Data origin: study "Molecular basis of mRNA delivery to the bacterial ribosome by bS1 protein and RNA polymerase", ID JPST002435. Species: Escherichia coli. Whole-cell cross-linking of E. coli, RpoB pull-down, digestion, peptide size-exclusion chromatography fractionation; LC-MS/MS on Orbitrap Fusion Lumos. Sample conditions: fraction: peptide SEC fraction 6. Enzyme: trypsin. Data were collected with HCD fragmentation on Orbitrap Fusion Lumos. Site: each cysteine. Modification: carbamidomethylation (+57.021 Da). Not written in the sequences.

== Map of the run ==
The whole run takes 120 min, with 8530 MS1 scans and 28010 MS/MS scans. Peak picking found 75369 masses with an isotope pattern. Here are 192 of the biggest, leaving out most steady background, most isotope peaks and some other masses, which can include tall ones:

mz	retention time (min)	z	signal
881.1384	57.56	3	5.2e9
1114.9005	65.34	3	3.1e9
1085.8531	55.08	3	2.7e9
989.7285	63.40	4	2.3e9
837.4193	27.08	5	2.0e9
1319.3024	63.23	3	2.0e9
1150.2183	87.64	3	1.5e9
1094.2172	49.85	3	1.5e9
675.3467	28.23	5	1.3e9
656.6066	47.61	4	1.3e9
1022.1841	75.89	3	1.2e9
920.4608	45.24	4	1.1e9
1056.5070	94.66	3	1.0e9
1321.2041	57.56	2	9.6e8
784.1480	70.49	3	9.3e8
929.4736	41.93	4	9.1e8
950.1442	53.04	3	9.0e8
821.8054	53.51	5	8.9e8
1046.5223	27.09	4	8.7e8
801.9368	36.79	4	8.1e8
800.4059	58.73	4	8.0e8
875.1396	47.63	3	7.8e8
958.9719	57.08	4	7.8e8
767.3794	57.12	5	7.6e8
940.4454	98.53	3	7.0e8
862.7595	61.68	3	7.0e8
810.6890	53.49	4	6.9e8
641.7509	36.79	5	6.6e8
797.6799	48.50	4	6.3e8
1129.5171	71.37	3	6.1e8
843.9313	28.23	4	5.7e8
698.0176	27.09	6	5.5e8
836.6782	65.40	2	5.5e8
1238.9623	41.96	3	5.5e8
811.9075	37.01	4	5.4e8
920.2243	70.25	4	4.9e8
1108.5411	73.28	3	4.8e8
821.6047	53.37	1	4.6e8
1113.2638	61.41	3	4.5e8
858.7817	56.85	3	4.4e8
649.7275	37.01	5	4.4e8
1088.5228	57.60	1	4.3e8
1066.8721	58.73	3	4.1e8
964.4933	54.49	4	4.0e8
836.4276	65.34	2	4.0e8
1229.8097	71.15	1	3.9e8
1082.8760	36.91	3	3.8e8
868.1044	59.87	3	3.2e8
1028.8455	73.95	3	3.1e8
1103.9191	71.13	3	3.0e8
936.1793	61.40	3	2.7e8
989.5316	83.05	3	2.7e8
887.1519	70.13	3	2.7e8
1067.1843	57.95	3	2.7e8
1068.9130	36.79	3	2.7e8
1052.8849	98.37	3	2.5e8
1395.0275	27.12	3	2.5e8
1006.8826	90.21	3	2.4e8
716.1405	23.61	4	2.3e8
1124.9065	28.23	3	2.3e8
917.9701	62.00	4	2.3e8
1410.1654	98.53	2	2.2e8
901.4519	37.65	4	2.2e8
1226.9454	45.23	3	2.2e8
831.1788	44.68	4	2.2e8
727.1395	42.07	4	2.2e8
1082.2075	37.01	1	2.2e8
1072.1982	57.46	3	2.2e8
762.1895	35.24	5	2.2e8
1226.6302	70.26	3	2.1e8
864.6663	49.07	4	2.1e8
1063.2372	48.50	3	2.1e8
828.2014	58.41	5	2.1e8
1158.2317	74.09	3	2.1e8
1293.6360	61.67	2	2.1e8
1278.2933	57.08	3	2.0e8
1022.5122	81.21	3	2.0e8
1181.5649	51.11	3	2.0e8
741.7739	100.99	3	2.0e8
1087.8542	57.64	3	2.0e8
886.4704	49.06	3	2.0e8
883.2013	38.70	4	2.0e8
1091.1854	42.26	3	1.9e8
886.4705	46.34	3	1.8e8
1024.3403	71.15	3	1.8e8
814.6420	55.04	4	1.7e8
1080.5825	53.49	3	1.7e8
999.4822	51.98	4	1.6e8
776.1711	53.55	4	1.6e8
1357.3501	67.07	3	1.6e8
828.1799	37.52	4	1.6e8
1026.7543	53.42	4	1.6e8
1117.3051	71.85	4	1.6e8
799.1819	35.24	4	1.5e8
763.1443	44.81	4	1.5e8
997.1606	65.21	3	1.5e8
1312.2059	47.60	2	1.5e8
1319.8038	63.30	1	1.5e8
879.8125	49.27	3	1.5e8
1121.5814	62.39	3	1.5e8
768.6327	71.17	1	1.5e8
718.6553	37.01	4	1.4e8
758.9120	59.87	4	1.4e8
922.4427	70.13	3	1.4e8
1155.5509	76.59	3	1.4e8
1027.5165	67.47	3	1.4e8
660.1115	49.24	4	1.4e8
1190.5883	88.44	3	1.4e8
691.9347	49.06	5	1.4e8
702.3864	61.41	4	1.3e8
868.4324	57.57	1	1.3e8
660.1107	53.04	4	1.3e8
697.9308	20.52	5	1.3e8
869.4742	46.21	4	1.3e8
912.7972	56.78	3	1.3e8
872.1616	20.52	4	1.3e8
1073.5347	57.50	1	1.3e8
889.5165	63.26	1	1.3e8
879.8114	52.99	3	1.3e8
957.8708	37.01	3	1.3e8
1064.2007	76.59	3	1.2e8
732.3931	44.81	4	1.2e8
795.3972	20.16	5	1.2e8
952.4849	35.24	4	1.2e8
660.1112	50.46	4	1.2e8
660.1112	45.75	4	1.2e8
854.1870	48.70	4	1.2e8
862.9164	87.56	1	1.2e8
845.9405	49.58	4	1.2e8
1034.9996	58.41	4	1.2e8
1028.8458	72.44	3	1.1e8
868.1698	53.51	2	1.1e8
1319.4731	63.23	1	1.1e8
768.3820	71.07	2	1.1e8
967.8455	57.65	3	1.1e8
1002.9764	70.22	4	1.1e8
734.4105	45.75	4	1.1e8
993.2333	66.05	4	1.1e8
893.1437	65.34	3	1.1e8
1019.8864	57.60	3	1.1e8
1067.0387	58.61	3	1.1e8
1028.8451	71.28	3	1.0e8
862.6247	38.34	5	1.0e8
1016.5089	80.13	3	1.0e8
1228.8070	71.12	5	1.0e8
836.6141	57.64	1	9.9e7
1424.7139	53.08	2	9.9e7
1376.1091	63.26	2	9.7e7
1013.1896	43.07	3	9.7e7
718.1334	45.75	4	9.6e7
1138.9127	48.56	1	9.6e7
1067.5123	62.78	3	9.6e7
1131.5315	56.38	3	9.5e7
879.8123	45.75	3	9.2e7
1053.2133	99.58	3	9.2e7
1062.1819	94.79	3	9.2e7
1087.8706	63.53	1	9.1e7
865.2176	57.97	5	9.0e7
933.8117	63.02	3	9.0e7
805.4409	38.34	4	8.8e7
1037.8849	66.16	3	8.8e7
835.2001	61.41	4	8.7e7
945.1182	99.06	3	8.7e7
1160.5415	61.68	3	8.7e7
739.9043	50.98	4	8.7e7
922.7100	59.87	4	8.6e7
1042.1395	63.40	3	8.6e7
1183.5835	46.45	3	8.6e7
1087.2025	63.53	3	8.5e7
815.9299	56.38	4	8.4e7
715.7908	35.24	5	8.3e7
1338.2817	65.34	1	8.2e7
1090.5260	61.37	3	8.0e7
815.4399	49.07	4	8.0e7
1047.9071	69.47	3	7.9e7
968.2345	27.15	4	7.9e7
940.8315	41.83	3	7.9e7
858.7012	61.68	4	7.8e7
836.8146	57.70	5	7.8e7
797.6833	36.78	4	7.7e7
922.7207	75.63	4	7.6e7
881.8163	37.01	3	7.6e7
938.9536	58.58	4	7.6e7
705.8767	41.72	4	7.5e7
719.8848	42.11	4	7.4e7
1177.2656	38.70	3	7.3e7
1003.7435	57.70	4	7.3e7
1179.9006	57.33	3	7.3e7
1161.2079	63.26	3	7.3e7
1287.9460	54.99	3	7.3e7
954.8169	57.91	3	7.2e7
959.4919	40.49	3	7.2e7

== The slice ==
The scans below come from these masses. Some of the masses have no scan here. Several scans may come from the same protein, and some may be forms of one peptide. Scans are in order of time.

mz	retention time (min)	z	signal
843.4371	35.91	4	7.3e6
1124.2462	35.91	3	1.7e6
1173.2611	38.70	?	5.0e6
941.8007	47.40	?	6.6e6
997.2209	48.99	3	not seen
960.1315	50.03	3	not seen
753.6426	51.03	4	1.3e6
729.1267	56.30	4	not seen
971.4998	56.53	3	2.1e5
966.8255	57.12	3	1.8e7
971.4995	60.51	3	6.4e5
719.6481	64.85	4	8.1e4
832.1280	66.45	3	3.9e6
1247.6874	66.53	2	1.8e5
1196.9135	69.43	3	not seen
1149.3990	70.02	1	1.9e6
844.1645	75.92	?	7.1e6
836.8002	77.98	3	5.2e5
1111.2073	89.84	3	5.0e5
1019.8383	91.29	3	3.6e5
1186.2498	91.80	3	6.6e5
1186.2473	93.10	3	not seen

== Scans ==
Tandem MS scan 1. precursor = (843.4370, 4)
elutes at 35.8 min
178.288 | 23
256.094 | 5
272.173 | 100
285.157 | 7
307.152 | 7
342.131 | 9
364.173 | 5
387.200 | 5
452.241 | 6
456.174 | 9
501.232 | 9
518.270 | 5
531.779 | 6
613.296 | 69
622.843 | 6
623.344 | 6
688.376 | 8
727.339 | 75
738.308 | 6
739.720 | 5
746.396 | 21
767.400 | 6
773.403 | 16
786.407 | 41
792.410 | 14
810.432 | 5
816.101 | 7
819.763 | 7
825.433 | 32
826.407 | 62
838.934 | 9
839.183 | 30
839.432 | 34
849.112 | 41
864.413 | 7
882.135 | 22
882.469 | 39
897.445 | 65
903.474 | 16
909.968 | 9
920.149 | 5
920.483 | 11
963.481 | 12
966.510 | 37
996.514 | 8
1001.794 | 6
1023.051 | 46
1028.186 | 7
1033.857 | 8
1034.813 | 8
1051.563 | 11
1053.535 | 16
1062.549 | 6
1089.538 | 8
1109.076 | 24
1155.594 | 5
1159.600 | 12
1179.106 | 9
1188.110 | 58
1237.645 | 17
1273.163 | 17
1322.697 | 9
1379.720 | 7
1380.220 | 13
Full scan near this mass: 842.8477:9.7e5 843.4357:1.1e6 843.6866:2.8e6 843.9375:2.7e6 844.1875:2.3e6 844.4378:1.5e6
Proposed peptide: TADGKDYLVVATTRPETLLGDTGVAVNPEDPR
Estimated confidence: near certain
From: Valine--tRNA ligase (valS, Q8XCB3)
Peaks accounted for:
  272.173 y2
  727.339 y6
  613.296 y5
  897.445 y8
  826.407 y7
  1188.110 b23++
  1023.051 b19++
  786.407 b15-NH3++
  849.112 b25+++
  882.469 b26+++ M+1
  966.510 b18++
  839.432 p-NH3++++ M+1
  825.433 b24+++
  839.183 p-NH3++++
  1109.076 b21++
  882.135 b26+++
  746.396 b14++
  1237.645 b24++
  1273.163 b25++
  1053.535 y10
  773.403 b22+++
  792.410 b23+++
  1380.220 b27++ M+1
  1159.600 b22++
  963.481 b9
  1051.563 b20++
  920.483 b27+++ M+1
  342.131 internal PED
  1179.106 b23-H2O++
  1322.697 b26++
  838.934 p-H2O++++
  456.174 internal NPED
  909.968 b17++
  996.514 y9
  1033.857 b30+++
  285.157 internal AVN
  307.152 y5++
  1379.720 b27++
  864.413 b8
  531.779 b10++
  1062.549 b10
  739.720 b21+++
  364.173 y6++
  518.270 y10-H2O++
  920.149 b27+++
  387.200 y3

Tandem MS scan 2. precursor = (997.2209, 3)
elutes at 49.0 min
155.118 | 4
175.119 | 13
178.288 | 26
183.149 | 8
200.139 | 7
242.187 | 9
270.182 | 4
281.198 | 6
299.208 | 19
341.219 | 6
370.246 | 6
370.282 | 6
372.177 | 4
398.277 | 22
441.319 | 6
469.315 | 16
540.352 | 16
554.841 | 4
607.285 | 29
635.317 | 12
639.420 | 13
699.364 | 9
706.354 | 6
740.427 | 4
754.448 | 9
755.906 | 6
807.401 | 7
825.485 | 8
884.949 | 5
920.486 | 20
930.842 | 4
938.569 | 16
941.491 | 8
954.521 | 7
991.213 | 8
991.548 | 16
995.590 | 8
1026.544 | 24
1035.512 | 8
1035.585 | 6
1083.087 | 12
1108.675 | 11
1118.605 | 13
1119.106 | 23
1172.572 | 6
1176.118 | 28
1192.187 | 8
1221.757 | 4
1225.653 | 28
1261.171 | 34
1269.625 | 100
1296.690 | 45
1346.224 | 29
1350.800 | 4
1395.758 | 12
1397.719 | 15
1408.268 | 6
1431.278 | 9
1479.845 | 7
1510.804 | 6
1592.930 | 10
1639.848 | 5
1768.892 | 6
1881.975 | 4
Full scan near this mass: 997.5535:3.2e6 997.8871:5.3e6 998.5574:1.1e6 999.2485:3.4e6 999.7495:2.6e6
Proposed peptide: KAVVAAVDALGLLEEIKPHDLTVPYGDR
Estimated confidence: near certain
From: Valine--tRNA ligase (valS, Q8XCB3)
Peaks accounted for:
  1269.625 y11
  1296.690 y24++
  1261.171 y23++
  607.285 y5
  1346.224 y25++
  1176.118 y21++
  1225.653 y22++
  1026.544 y18++
  1119.106 y20++ M+1
  398.277 b4
  920.486 y8
  299.208 b3
  540.352 b6
  991.548 p-NH3+++
  469.315 b5
  938.569 b10
  1397.719 y12
  1118.605 y20++
  639.420 b7
  175.119 y1
  1083.087 y19++
  635.317 y11++
  1395.758 y26++
  1108.675 b12
  1592.930 b16
  754.448 b8
  1431.278 y27++
  242.187 internal IK
  699.364 y12++
  825.485 b9
  1035.512 y9
  991.213 p-H2O+++
  995.590 b11
  1192.187 b23++
  941.491 y16++
  807.401 y7
  954.521 y27+++
  1479.845 b15
  200.139 b2
  1172.572 y10
  370.282 a4
  755.906 y13++
  706.354 y6
  1035.585 b20++
  1510.804 y13
  1768.892 y15
  441.319 a5
  281.198 b3-H2O
  1408.268 b27++
  341.219 internal AVVA
  884.949 y15++
  1639.848 y14
  270.182 internal AVV
  740.427 b15++
  1221.757 b13
  1350.800 b14
  930.842 y26+++
  372.177 internal LEE
  554.841 b12++
  1881.975 y16

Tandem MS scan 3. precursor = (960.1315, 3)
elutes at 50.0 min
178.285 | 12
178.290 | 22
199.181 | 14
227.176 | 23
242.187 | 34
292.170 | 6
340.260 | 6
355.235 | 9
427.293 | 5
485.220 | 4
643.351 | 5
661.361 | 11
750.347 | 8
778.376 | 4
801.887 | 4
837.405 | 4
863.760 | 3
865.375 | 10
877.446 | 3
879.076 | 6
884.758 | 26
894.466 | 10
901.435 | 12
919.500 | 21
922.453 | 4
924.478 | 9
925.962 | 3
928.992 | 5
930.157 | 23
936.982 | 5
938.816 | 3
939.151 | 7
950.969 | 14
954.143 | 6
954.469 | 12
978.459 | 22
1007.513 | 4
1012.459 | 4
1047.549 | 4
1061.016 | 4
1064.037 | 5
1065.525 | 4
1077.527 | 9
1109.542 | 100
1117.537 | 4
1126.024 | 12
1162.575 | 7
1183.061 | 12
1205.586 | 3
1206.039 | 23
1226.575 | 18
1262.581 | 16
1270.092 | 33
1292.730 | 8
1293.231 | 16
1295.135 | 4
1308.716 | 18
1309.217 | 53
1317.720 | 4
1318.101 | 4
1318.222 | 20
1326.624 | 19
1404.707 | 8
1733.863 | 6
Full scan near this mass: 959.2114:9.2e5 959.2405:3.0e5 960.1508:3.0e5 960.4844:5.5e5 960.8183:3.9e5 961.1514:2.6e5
Proposed peptide: IIQICGGLSDREMEAQVLDSMDLER
Estimated confidence: very likely
From: Elongation factor 4 (lepA, P60787)
Peaks accounted for:
  1206.039 y21++
  227.176 b2
  978.459 y8
  1262.581 y22++
  199.181 a2
  950.969 b17++
  1126.024 y20++
  901.435 b16++
  865.375 y7
  355.235 b3
  1077.527 y9
  750.347 y6
  1007.513 b18++
  801.887 b14++
  1318.101 y23-NH3++
  837.405 b15++
  1012.459 y17++
  1205.586 y10

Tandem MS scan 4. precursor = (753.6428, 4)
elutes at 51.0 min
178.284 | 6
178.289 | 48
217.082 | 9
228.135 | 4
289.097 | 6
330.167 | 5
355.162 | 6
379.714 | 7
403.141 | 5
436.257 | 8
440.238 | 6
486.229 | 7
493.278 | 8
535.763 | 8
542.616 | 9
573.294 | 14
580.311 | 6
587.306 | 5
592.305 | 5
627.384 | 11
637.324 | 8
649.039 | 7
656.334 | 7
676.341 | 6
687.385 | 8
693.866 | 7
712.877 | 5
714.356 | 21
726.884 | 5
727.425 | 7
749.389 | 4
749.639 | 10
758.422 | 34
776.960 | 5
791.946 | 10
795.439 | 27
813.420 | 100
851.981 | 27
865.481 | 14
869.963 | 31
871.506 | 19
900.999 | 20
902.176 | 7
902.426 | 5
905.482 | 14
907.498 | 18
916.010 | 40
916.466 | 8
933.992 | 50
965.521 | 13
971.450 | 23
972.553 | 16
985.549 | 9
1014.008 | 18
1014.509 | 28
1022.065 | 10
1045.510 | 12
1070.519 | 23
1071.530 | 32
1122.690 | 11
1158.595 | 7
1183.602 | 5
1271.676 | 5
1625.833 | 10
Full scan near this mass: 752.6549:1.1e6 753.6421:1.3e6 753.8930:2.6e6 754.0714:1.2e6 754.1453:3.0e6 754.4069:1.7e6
Proposed peptide: NSKPFIAINCGALPEQLLESELFGHAR
Estimated confidence: near certain
From: Transcriptional regulatory protein QseF (qseF, P0AFU5)
Peaks accounted for:
  813.420 y14++
  933.992 y17++
  758.422 b7
  869.963 y15++
  1014.509 y18++ M+1
  714.356 y19+++
  871.506 b8
  1014.008 y18++
  905.482 y16++
  573.294 b10++
  1045.510 y9
  1625.833 y14
  749.639 p-NH3++++ M+1
  217.082 internal ES
  542.616 y14+++
  985.549 b9
  687.385 b6
  493.278 b9++
  637.324 b12++
  916.466 y8
  436.257 b8++
  693.866 b13++
  1158.595 y10
  379.714 b7++
  289.097 internal CGA
  580.311 y15+++
  355.162 internal PEQ
  676.341 y18+++
  440.238 y4
  403.141 internal NCGA
  587.306 y5
  1271.676 y11
  330.167 internal LES
  749.389 p-NH3++++
  228.135 internal IN

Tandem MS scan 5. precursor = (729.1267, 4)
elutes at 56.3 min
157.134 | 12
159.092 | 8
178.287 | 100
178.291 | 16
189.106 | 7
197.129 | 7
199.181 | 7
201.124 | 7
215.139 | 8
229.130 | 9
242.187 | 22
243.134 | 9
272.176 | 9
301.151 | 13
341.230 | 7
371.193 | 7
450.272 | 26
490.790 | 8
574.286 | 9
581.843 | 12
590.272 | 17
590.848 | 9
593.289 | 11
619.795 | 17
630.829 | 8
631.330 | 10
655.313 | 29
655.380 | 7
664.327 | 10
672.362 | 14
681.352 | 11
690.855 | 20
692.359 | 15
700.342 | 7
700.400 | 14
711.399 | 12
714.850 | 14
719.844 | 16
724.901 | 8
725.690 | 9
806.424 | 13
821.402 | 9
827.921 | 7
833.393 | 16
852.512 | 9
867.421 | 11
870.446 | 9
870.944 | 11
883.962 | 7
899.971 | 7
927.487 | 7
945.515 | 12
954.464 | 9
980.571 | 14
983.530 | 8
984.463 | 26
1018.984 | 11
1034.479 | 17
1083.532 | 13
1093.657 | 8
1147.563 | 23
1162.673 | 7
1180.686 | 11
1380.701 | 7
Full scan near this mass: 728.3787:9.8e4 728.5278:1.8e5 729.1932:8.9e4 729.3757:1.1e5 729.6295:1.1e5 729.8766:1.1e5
Proposed peptide: LEREYDLDLITTAPTVVYEVETTSR
Estimated confidence: very likely
From: Elongation factor 4 (lepA, P60787)
Peaks accounted for:
  984.463 y8
  1147.563 b9
  690.855 y12++
  1034.479 b8
  692.359 y6
  1083.532 y9
  593.289 y5
  681.352 b11++
  631.330 b10++ M+1
  821.402 y7
  574.286 b9++
  243.134 b2
  215.139 a2
  630.829 b10++
  371.193 internal TTAP
  883.962 y16++
  1380.701 y12

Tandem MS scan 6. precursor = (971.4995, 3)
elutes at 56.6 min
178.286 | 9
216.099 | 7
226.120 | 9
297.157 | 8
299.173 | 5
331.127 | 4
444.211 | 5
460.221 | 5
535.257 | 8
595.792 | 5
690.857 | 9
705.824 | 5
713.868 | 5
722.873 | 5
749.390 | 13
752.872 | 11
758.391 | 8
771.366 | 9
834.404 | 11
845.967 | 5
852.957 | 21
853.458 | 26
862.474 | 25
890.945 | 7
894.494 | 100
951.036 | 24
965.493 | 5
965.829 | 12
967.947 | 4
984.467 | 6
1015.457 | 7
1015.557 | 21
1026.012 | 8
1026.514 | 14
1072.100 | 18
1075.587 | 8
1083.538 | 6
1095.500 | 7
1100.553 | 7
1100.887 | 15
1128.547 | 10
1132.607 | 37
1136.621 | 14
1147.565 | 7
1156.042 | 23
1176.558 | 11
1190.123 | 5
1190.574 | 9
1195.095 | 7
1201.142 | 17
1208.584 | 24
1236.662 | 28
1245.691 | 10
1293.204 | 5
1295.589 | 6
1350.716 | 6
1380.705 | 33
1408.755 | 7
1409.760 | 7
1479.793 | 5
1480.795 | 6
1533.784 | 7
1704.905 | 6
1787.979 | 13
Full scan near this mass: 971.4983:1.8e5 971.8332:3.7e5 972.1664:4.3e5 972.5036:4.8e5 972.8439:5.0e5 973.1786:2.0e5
Proposed peptide: E[+14.0157]PIAECHMLLPQAYLGNVITLCVEK
Estimated confidence: long shot
Not ruled out: EPIAE[+14.0157]CHMLLPQAYLGNVITLCVEK, long shot
The site of the modification is ambiguous.
From: Elongation factor 4 (lepA, P60787), if the peptide is right
Fragments explained for the first candidate:
  1132.607 y10
  853.458 y15++ M+1
  862.474 y7
  1208.584 b10
  852.957 y15++
  1026.514 b18++ M+1
  749.390 y6
  965.829 p-NH3+++
  834.404 b14++
  752.872 b13++
  1245.691 y11
  1190.574 b10-H2O
  297.157 internal PQA
  535.257 y4
  1026.012 b18++
  1075.587 y9
  1409.760 y12 M+1
  1408.755 y12
  890.945 b15++
  1095.500 b9
  1480.795 y13 M+1
  1704.905 y15
  595.792 b10-H2O++
  965.493 p-H2O+++
  460.221 internal PQAY
  1479.793 y13

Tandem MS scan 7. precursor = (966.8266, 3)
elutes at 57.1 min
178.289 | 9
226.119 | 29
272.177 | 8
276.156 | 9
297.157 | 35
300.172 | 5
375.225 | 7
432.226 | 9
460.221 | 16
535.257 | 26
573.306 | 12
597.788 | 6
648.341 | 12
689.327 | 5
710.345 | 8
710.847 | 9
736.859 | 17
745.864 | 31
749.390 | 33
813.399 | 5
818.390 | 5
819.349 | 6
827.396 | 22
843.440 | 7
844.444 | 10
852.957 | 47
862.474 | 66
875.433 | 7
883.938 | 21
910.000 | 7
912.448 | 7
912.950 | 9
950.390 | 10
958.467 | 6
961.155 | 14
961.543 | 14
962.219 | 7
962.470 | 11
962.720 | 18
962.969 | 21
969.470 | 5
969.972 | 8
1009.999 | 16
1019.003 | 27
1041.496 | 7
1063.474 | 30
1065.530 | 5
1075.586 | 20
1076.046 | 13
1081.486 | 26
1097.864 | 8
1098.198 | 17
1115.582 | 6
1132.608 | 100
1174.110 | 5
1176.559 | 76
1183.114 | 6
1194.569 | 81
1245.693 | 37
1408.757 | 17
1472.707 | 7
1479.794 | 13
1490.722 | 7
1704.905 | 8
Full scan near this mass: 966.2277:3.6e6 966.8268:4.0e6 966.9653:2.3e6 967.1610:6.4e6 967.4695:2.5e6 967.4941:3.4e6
Proposed peptide: EPIAECHMLLPQAYLGNVITLCVEK
Estimated confidence: near certain
From: Elongation factor 4 (lepA, P60787)
Peaks accounted for:
  1132.608 y10
  1194.569 b10
  1176.559 b10-H2O
  862.474 y7
  852.957 y15++
  1245.693 y11
  297.157 internal PQA
  749.390 y6
  745.864 b13++
  1063.474 b9-H2O
  226.119 internal PQ
  1019.003 b18++
  1081.486 b9
  535.257 y4
  827.396 b14++
  883.938 b15++
  1075.586 y9
  736.859 b13-H2O++
  1408.757 y12
  460.221 internal PQAY
  1009.999 b18-H2O++
  961.543 y8
  961.155 p-NH3+++
  1479.794 y13
  648.341 y5
  573.306 internal PQAYL
  950.390 b8-H2O
  912.950 b16++ M+1
  276.156 y2
  710.847 b12++ M+1
  969.972 b17++ M+1
  1704.905 y15
  710.345 b12++
  1490.722 b13
  1472.707 b13-H2O
  375.225 y3
  912.448 b16++
  875.433 b15-NH3++
  1115.582 y10-NH3
  819.349 b7-H2O
  597.788 b10++
  969.470 b17++
  818.390 b14-H2O++
  1174.110 b21-NH3++

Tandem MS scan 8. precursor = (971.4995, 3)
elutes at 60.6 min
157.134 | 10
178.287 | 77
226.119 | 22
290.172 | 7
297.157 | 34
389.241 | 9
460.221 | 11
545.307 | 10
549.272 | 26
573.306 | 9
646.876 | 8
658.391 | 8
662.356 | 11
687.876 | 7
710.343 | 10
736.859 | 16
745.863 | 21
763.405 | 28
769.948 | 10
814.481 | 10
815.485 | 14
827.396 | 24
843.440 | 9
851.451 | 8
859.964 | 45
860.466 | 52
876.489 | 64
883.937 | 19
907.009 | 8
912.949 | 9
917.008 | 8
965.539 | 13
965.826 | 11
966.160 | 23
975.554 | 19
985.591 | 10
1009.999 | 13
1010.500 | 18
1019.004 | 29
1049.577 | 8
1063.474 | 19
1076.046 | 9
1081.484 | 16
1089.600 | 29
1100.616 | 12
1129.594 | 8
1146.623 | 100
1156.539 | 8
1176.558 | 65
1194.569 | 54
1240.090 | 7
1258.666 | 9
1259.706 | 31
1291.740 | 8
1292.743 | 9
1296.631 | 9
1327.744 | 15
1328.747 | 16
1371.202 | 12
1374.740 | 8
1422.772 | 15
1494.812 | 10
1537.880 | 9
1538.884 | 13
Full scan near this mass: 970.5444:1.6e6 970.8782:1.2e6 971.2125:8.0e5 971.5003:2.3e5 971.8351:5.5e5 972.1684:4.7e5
Compared with scan 7, the neutral mass is about 14.02 Da heavier. Recurring here: scan 7's b9, b10, b12++, b13++, b14++, b15++ and b18++. Shifted by that mass: that scan's y2 to 290.172, y3 to 389.241, y4 to 549.272, y5 to 662.356, y6 to 763.405.
Proposed peptide: EPIAECHMLLPQAYLGNVITLCVE[+14.0157]K
Estimated confidence: very likely
From: Elongation factor 4 (lepA, P60787)
Peaks accounted for:
  1146.623 y10
  1176.558 b10-H2O
  876.489 y7
  1194.569 b10
  860.466 y15++ M+1
  859.964 y15++
  297.157 internal PQA
  1259.706 y11
  1019.004 b18++
  1089.600 y9
  763.405 y6
  549.272 y4
  827.396 b14++
  966.160 p-NH3+++ M+1
  226.119 internal PQ
  745.863 b13++
  975.554 y8
  1063.474 b9-H2O
  883.937 b15++
  1010.500 b18-NH3++
  1081.484 b9
  736.859 b13-H2O++
  1422.772 y12
  1009.999 b18-H2O++
  965.826 p-NH3+++
  662.356 y5
  460.221 internal PQAY
  545.307 y9++
  710.343 b12++
  389.241 y3
  573.306 internal PQAYL
  1129.594 y10-NH3
  851.451 y15-NH3++
  290.172 y2

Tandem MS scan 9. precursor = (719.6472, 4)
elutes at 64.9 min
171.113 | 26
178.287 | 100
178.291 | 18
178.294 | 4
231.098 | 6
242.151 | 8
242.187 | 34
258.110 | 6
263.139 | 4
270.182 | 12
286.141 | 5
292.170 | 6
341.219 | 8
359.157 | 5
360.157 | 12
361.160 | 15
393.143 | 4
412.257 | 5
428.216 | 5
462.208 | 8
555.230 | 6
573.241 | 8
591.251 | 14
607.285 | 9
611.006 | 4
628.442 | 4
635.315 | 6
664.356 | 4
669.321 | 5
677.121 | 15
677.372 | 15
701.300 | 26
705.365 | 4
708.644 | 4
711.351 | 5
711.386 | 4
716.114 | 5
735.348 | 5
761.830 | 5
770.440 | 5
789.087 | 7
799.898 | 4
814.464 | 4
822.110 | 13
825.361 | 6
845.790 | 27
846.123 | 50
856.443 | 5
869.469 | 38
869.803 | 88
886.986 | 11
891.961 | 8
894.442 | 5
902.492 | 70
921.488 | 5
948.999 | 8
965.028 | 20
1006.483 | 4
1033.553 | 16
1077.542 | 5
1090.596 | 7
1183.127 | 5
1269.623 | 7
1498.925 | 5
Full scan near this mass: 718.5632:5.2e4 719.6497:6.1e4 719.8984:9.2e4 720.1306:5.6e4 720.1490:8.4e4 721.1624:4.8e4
Proposed peptide: AVVAAVDALGLLE[+14.0157]EIKPHDLTVPYGDR
Estimated confidence: long shot
Not ruled out: AVVAAVDALGLLEE[+14.0157]IKPHDLTVPYGDR, long shot
The site of the modification is ambiguous.
From: Valine--tRNA ligase (valS, Q8XCB3), if the peptide is right
Fragments explained for the first candidate:
  869.803 y24+++ M+1
  902.492 y25+++
  846.123 y23+++ M+1
  869.469 y24+++
  242.187 a3
  845.790 y23+++
  171.113 b2
  1033.553 y18++
  677.372 y25++++ M+1
  677.121 y25++++
  822.110 y22+++
  270.182 b3
  607.285 y5
  891.961 y15++
  242.151 internal VAA
  341.219 b4
  789.087 y21+++
  1269.623 y11
  635.315 y11++
  412.257 b5
  286.141 internal AVD
  1183.127 y21++

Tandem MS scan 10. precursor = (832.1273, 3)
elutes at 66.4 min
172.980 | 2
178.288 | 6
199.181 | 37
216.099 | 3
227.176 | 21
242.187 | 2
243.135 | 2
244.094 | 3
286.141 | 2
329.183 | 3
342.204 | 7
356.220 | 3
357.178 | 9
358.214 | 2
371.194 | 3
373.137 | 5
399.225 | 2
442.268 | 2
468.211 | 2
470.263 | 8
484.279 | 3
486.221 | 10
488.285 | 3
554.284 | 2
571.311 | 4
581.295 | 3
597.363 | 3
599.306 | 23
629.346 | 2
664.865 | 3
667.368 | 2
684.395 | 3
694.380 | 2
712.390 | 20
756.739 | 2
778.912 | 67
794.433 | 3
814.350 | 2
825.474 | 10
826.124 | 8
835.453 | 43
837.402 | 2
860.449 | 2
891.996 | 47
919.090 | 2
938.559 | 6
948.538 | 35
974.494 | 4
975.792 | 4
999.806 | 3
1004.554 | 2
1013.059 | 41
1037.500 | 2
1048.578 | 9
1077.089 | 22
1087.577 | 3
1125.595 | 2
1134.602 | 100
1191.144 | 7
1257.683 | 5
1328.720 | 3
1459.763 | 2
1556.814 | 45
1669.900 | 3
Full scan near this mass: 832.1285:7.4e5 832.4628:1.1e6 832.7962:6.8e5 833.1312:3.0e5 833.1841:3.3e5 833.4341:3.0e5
Proposed peptide: IIDGAELLIPMAGLINKEDELAR
Estimated confidence: near certain
From: Valine--tRNA ligase (valS, Q8XCB3)
Peaks accounted for:
  1134.602 y21++
  778.912 y14++
  891.996 y16++
  1556.814 y14
  835.453 y15++
  1013.059 y18++
  199.181 a2
  948.538 y17++
  599.306 b6
  1077.089 y20++
  227.176 b2
  712.390 b7
  825.474 b8
  1048.578 y19++
  357.178 internal IDGA
  470.263 b5
  826.124 p-H2O+++
  342.204 b3
  1191.144 y22++
  938.559 b9
  1257.683 y11
  373.137 internal DGAE
  571.311 a6
  974.494 y8
  1087.577 y9
  1328.720 y12
  244.094 internal DGA
  581.295 b6-H2O
  684.395 a7
  794.433 y22+++
  1669.900 y15
  488.285 y4
  356.220 internal ELL
  664.865 y12++
  371.194 internal GAEL
  694.380 b7-H2O
  442.268 a5
  399.225 b4
  1125.595 y21-H2O++
  286.141 internal IDG
  756.739 y21+++
  1004.554 y18-NH3++
  243.135 internal EL
  1459.763 y13
  629.346 y11++
  860.449 y7

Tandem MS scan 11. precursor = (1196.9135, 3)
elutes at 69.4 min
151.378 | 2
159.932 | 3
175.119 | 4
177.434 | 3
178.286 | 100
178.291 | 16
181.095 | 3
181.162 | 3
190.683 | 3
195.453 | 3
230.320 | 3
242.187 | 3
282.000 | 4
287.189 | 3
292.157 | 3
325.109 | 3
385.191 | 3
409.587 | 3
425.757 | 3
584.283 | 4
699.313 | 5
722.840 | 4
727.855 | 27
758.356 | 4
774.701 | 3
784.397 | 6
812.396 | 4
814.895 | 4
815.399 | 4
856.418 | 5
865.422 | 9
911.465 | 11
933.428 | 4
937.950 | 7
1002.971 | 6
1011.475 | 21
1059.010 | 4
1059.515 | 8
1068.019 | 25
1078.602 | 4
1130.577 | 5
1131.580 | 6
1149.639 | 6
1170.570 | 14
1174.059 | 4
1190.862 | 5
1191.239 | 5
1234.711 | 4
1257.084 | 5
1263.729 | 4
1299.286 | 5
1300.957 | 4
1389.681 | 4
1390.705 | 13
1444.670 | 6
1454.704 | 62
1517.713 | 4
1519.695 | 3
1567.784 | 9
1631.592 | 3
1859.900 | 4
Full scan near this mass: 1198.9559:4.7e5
Proposed peptide: GVQTNM[+15.9949]VYHGNQVALTYEIPM[+15.9949]AEVVLDFFDR
Estimated confidence: very likely
From: Elongation factor 4 (lepA, P60787)
Peaks accounted for:
  1454.704 y12
  727.855 y12++
  1068.019 b19++
  1011.475 b18++
  1390.705 y12-CH4SO
  911.465 y7
  865.422 b16++
  1567.784 y13
  1059.515 b19-NH3++
  937.950 b17-H2O++
  1002.971 b18-NH3++
  784.397 y13++
  1444.670 b13
  1191.239 p-NH3+++
  699.313 y5
  856.418 b16-H2O++
  815.399 b15++ M+1
  175.119 y1
  812.396 y6
  758.356 b14++
  1059.010 b19-H2O++
  1859.900 y15
  814.895 b15++
  722.840 b13++
  584.283 y4

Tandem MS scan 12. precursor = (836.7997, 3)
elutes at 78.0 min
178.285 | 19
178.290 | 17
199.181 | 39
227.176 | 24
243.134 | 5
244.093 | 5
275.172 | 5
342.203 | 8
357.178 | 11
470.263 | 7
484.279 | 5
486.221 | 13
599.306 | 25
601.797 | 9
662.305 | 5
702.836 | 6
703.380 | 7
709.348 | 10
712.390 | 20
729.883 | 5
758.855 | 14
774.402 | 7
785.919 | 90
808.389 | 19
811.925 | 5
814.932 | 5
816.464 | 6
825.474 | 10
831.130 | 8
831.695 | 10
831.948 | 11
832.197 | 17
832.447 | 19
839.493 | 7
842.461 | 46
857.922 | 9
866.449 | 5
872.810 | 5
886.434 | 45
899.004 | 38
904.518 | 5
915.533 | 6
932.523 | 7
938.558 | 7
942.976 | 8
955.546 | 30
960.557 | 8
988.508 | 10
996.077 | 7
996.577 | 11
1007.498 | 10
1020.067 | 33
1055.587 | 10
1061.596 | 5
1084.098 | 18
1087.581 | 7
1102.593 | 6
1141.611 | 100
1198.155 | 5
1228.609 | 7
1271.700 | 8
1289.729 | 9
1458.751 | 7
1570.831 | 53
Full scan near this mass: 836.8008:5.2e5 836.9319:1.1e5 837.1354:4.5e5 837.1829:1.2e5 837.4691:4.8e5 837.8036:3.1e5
Proposed peptide: IIDGAELLIPMAGLINKE[+14.0157]DELAR
Estimated confidence: long shot
Not ruled out: IIDGAELLIPMAGLINKEDE[+14.0157]LAR, long shot; IIDGAELLIPMAGLINKED[+14.0157]ELAR, long shot; IIDGAELLIPMAGLINK[+14.0157]EDELAR, long shot
The site of the modification is ambiguous.
From: Valine--tRNA ligase (valS, Q8XCB3)
Fragments explained for the first candidate:
  1141.611 y21++
  785.919 y14++
  1570.831 y14
  842.461 y15++
  199.181 a2
  899.004 y16++
  1020.067 y18++
  955.546 y17++
  599.306 b6
  227.176 b2
  712.390 b7
  1084.098 y20++
  357.178 internal IDGA
  988.508 y8
  1055.587 y19++
  825.474 b8
  1271.700 y11
  831.130 p-NH3+++
  342.203 b3
  470.263 b5
  938.558 b9
  243.134 internal EL
  244.093 internal DGA
  1198.155 y22++

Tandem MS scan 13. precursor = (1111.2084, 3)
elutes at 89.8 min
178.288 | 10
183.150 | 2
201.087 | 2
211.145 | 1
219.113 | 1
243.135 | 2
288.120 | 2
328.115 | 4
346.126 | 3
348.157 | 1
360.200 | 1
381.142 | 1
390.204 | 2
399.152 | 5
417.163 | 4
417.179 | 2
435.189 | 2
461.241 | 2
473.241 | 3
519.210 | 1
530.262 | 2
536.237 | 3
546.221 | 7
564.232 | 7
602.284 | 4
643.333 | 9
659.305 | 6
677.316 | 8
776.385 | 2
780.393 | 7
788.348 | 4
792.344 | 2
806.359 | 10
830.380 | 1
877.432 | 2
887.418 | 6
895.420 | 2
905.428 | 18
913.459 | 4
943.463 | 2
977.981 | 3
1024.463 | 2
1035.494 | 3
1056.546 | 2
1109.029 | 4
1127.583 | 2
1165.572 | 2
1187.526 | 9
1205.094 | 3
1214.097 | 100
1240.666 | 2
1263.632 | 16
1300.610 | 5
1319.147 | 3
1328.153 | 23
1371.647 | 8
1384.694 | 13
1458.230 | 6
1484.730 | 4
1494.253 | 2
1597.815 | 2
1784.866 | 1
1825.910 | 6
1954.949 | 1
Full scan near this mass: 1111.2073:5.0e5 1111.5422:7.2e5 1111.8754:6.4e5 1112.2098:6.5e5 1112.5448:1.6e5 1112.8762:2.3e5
Proposed peptide: ESEAFIEVPLFDEPMLLAIYEDHPWANR
Estimated confidence: near certain
From: Hydrogen peroxide-inducible genes activator (oxyR, P0ACQ6)
Peaks accounted for:
  1214.097 y20++
  1328.153 y22++
  905.428 b8
  1263.632 y21++
  1384.694 y23++
  806.359 b7
  1187.526 y9
  643.333 y5
  1371.647 y11
  677.316 b6
  564.232 b5
  780.393 y6
  546.221 b5-H2O
  1825.910 y15
  659.305 b6-H2O
  887.418 b8-H2O
  1458.230 y24++
  399.152 b4-H2O
  1300.610 y10
  788.348 b7-H2O
  417.163 b4
  602.284 internal PLFDE
  913.459 y15++
  1109.029 y18++
  1484.730 y12
  328.115 b3-H2O
  536.237 a5
  1035.494 y17++
  473.241 internal PLFD
  977.981 y16++
  346.126 b3
  1205.094 y20-H2O++
  1319.147 y22-H2O++
  288.120 internal SEA
  895.420 y7
  1024.463 y8
  201.087 internal EA
  390.204 internal FIE
  461.241 internal EAFI
  1597.815 y13
  1165.572 y19++
  183.150 internal PL-CO
  877.432 a8
  243.135 internal IE
  435.189 internal SEAF
  1954.949 y16
  211.145 internal PL
  219.113 internal AF
  360.200 y3
  348.157 internal EAF

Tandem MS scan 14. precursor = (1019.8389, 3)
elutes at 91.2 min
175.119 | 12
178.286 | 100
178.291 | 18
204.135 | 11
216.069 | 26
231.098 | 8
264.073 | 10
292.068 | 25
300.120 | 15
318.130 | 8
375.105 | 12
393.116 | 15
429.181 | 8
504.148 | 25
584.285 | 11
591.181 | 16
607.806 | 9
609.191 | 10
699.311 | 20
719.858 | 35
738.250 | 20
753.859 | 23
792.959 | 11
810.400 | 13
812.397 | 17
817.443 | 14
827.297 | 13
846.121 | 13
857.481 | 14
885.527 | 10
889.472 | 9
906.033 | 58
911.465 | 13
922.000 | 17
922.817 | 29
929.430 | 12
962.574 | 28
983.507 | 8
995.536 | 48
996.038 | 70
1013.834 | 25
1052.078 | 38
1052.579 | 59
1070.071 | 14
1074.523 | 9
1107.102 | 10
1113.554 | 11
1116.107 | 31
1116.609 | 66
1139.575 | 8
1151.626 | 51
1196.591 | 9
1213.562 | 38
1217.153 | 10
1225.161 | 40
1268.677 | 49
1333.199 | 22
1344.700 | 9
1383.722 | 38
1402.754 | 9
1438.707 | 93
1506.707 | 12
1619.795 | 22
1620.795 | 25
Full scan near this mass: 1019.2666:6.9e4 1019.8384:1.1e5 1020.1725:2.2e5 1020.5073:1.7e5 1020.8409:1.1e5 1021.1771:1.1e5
Relative to scan 11, this peptide measures about 531.22 Da lighter. Recurring here: scan 11's y1, y4, y5, y6 and y7.
Proposed peptide: MVYHGNQVALTYEIPMAEVVLDFFDR
Estimated confidence: very likely
From: Elongation factor 4 (lepA, P60787)
Peaks accounted for:
  1438.707 y12
  719.858 y12++
  1013.834 p-H2O+++
  1620.795 b14 M+1
  753.859 b13++
  1619.795 b14
  699.311 y5
  812.397 y6
  911.465 y7
  810.400 b14++
  1506.707 b13
  929.430 b8
  175.119 y1
  584.285 y4
  1113.554 b10
  607.806 b11++
  1196.591 b11-H2O
  429.181 internal PMAE
  1139.575 y9

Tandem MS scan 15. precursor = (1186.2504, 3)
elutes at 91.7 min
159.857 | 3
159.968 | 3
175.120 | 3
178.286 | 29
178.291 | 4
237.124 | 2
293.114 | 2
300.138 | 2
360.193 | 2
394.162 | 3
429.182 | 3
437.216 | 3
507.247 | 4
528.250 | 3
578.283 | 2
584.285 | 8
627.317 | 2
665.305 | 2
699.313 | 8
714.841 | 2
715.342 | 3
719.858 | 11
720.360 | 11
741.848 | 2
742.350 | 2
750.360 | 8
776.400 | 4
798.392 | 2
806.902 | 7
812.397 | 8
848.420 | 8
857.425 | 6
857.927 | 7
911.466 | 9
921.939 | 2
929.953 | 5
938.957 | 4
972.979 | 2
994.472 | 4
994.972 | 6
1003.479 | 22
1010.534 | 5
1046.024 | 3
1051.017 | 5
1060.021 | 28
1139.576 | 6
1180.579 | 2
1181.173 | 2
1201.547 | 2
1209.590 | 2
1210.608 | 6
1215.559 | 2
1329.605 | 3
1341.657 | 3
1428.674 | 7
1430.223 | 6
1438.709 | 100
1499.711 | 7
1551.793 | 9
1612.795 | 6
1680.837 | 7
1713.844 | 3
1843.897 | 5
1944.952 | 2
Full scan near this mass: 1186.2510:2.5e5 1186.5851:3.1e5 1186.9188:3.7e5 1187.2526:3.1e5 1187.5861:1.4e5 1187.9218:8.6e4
Against scan 11, this peptide measures about 31.99 Da lighter. The peaks in common include that scan's y1, y4, y5, y6 and y7.
Proposed peptide: GVQTNMVYHGNQVALTYEIPMAEVVLDFFDR
Estimated confidence: near certain
From: Elongation factor 4 (lepA, P60787)
Peaks accounted for:
  1438.709 y12
  1060.021 b19++
  1003.479 b18++
  720.360 y12++ M+1
  719.858 y12++
  911.466 y7
  1551.793 y13
  584.285 y4
  699.313 y5
  750.360 b14++
  848.420 b16-H2O++
  812.397 y6
  1428.674 b13
  1680.837 y14
  857.927 b16++ M+1
  1499.711 b14
  806.902 b15++
  994.972 b18-NH3++
  1210.608 y10
  857.425 b16++
  1612.795 b15
  1139.576 y9
  1010.534 y8
  1051.017 b19-H2O++
  929.953 b17-H2O++
  1843.897 y15
  507.247 internal LTYE
  776.400 y13++
  994.472 b18-H2O++
  938.957 b17++
  437.216 y3
  1329.605 b12
  175.120 y1
  1341.657 y11
  429.182 internal PMAE
  1713.844 b16
  715.342 b13++ M+1
  528.250 internal PMAEV
  394.162 internal TYE
  1180.579 p-NH3+++
  1944.952 y16
  665.305 b12++
  714.841 b13++
  293.114 internal YE
  1209.590 b22++
  798.392 b15-NH3++
  742.350 b14-NH3++ M+1
  741.848 b14-NH3++
  1201.547 b11
  627.317 internal PMAEVV
  300.138 internal PMA
  972.979 y16++

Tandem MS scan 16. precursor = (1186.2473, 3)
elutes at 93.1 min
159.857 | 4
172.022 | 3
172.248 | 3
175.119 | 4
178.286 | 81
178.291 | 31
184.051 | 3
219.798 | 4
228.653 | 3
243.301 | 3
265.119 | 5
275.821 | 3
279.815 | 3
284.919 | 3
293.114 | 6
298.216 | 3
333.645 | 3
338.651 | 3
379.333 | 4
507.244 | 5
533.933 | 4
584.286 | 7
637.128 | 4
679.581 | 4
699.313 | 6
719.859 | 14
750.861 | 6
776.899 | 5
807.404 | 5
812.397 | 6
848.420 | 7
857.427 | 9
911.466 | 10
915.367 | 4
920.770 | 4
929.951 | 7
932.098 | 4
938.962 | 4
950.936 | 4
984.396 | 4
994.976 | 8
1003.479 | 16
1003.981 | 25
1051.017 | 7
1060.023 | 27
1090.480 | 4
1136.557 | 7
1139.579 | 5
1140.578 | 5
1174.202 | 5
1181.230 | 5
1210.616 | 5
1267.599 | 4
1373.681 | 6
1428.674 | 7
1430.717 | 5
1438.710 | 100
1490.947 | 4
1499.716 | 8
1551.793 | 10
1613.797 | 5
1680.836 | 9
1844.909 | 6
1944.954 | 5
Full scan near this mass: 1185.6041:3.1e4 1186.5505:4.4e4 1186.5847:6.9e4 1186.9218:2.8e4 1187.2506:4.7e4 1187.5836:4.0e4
Same precursor as scan 15. The peaks in common include scan 15's y7, y9, y10, y12, y12++, y13, y14 and y16.
Proposed peptide: GVQTNMVYHGNQVALTYEIPMAEVVLDFFDR
Estimated confidence: very likely
From: Elongation factor 4 (lepA, P60787)
Peaks accounted for:
  1438.710 y12
  1060.023 b19++
  1003.981 b18++ M+1
  1003.479 b18++
  719.859 y12++
  911.466 y7
  1551.793 y13
  1680.836 y14
  857.427 b16++
  994.976 b18-NH3++
  1499.716 b14
  1051.017 b19-H2O++
  1428.674 b13
  584.286 y4
  848.420 b16-H2O++
  929.951 b17-H2O++
  699.313 y5
  812.397 y6
  293.114 internal YE
  1140.578 y9 M+1
  1210.616 y10
  1944.954 y16
  507.244 internal LTYE
  265.119 internal TY
  1139.579 y9
  175.119 y1
  938.962 b17++

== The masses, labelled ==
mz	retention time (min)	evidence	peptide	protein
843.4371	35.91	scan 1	TADGKDYLVVATTRPETLLGDTGVAVNPEDPR	valS
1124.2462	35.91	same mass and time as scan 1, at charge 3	TADGKDYLVVATTRPETLLGDTGVAVNPEDPR	valS
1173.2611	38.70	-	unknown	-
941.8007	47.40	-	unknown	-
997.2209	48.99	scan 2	KAVVAAVDALGLLEEIKPHDLTVPYGDR	valS
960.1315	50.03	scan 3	IIQICGGLSDREMEAQVLDSMDLER	lepA
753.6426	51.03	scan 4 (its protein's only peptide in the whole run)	NSKPFIAINCGALPEQLLESELFGHAR	qseF (rests on one peptide)
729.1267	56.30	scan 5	LEREYDLDLITTAPTVVYEVETTSR	lepA
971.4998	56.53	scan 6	E[+14.0157]PIAECHMLLPQAYLGNVITLCVEK (only a guess)	lepA, if the peptide is right
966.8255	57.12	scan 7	EPIAECHMLLPQAYLGNVITLCVEK	lepA
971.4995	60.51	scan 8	EPIAECHMLLPQAYLGNVITLCVE[+14.0157]K	lepA
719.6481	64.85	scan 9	AVVAAVDALGLLE[+14.0157]EIKPHDLTVPYGDR (only a guess)	valS, if the peptide is right
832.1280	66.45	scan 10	IIDGAELLIPMAGLINKEDELAR	valS
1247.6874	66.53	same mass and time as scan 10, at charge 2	IIDGAELLIPMAGLINKEDELAR	valS
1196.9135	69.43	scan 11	GVQTNM[+15.9949]VYHGNQVALTYEIPM[+15.9949]AEVVLDFFDR	lepA
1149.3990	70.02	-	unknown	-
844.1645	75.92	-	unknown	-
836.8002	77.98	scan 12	IIDGAELLIPMAGLINKE[+14.0157]DELAR (site uncertain)	valS
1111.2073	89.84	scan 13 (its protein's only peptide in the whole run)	ESEAFIEVPLFDEPMLLAIYEDHPWANR	oxyR (rests on one peptide)
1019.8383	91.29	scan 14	MVYHGNQVALTYEIPMAEVVLDFFDR	lepA
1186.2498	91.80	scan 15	GVQTNMVYHGNQVALTYEIPMAEVVLDFFDR	lepA
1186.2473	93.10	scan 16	GVQTNMVYHGNQVALTYEIPMAEVVLDFFDR	lepA

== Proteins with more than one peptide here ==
- Scans 1, 2, 10 and 12: 3 peptides of Valine--tRNA ligase (valS, Q8XCB3). These scans cover residues 210-241, 342-369 and 869-891 of its 951 residues. Scan 9 may belong here too.
- Scans 3, 5, 7, 8, 11, 14, 15 and 16: 5 peptides of Elongation factor 4 (lepA, P60787). These scans cover residues 24-48, 355-379, 401-425 and 427-457 of its 599 residues. Scan 6 may belong here too.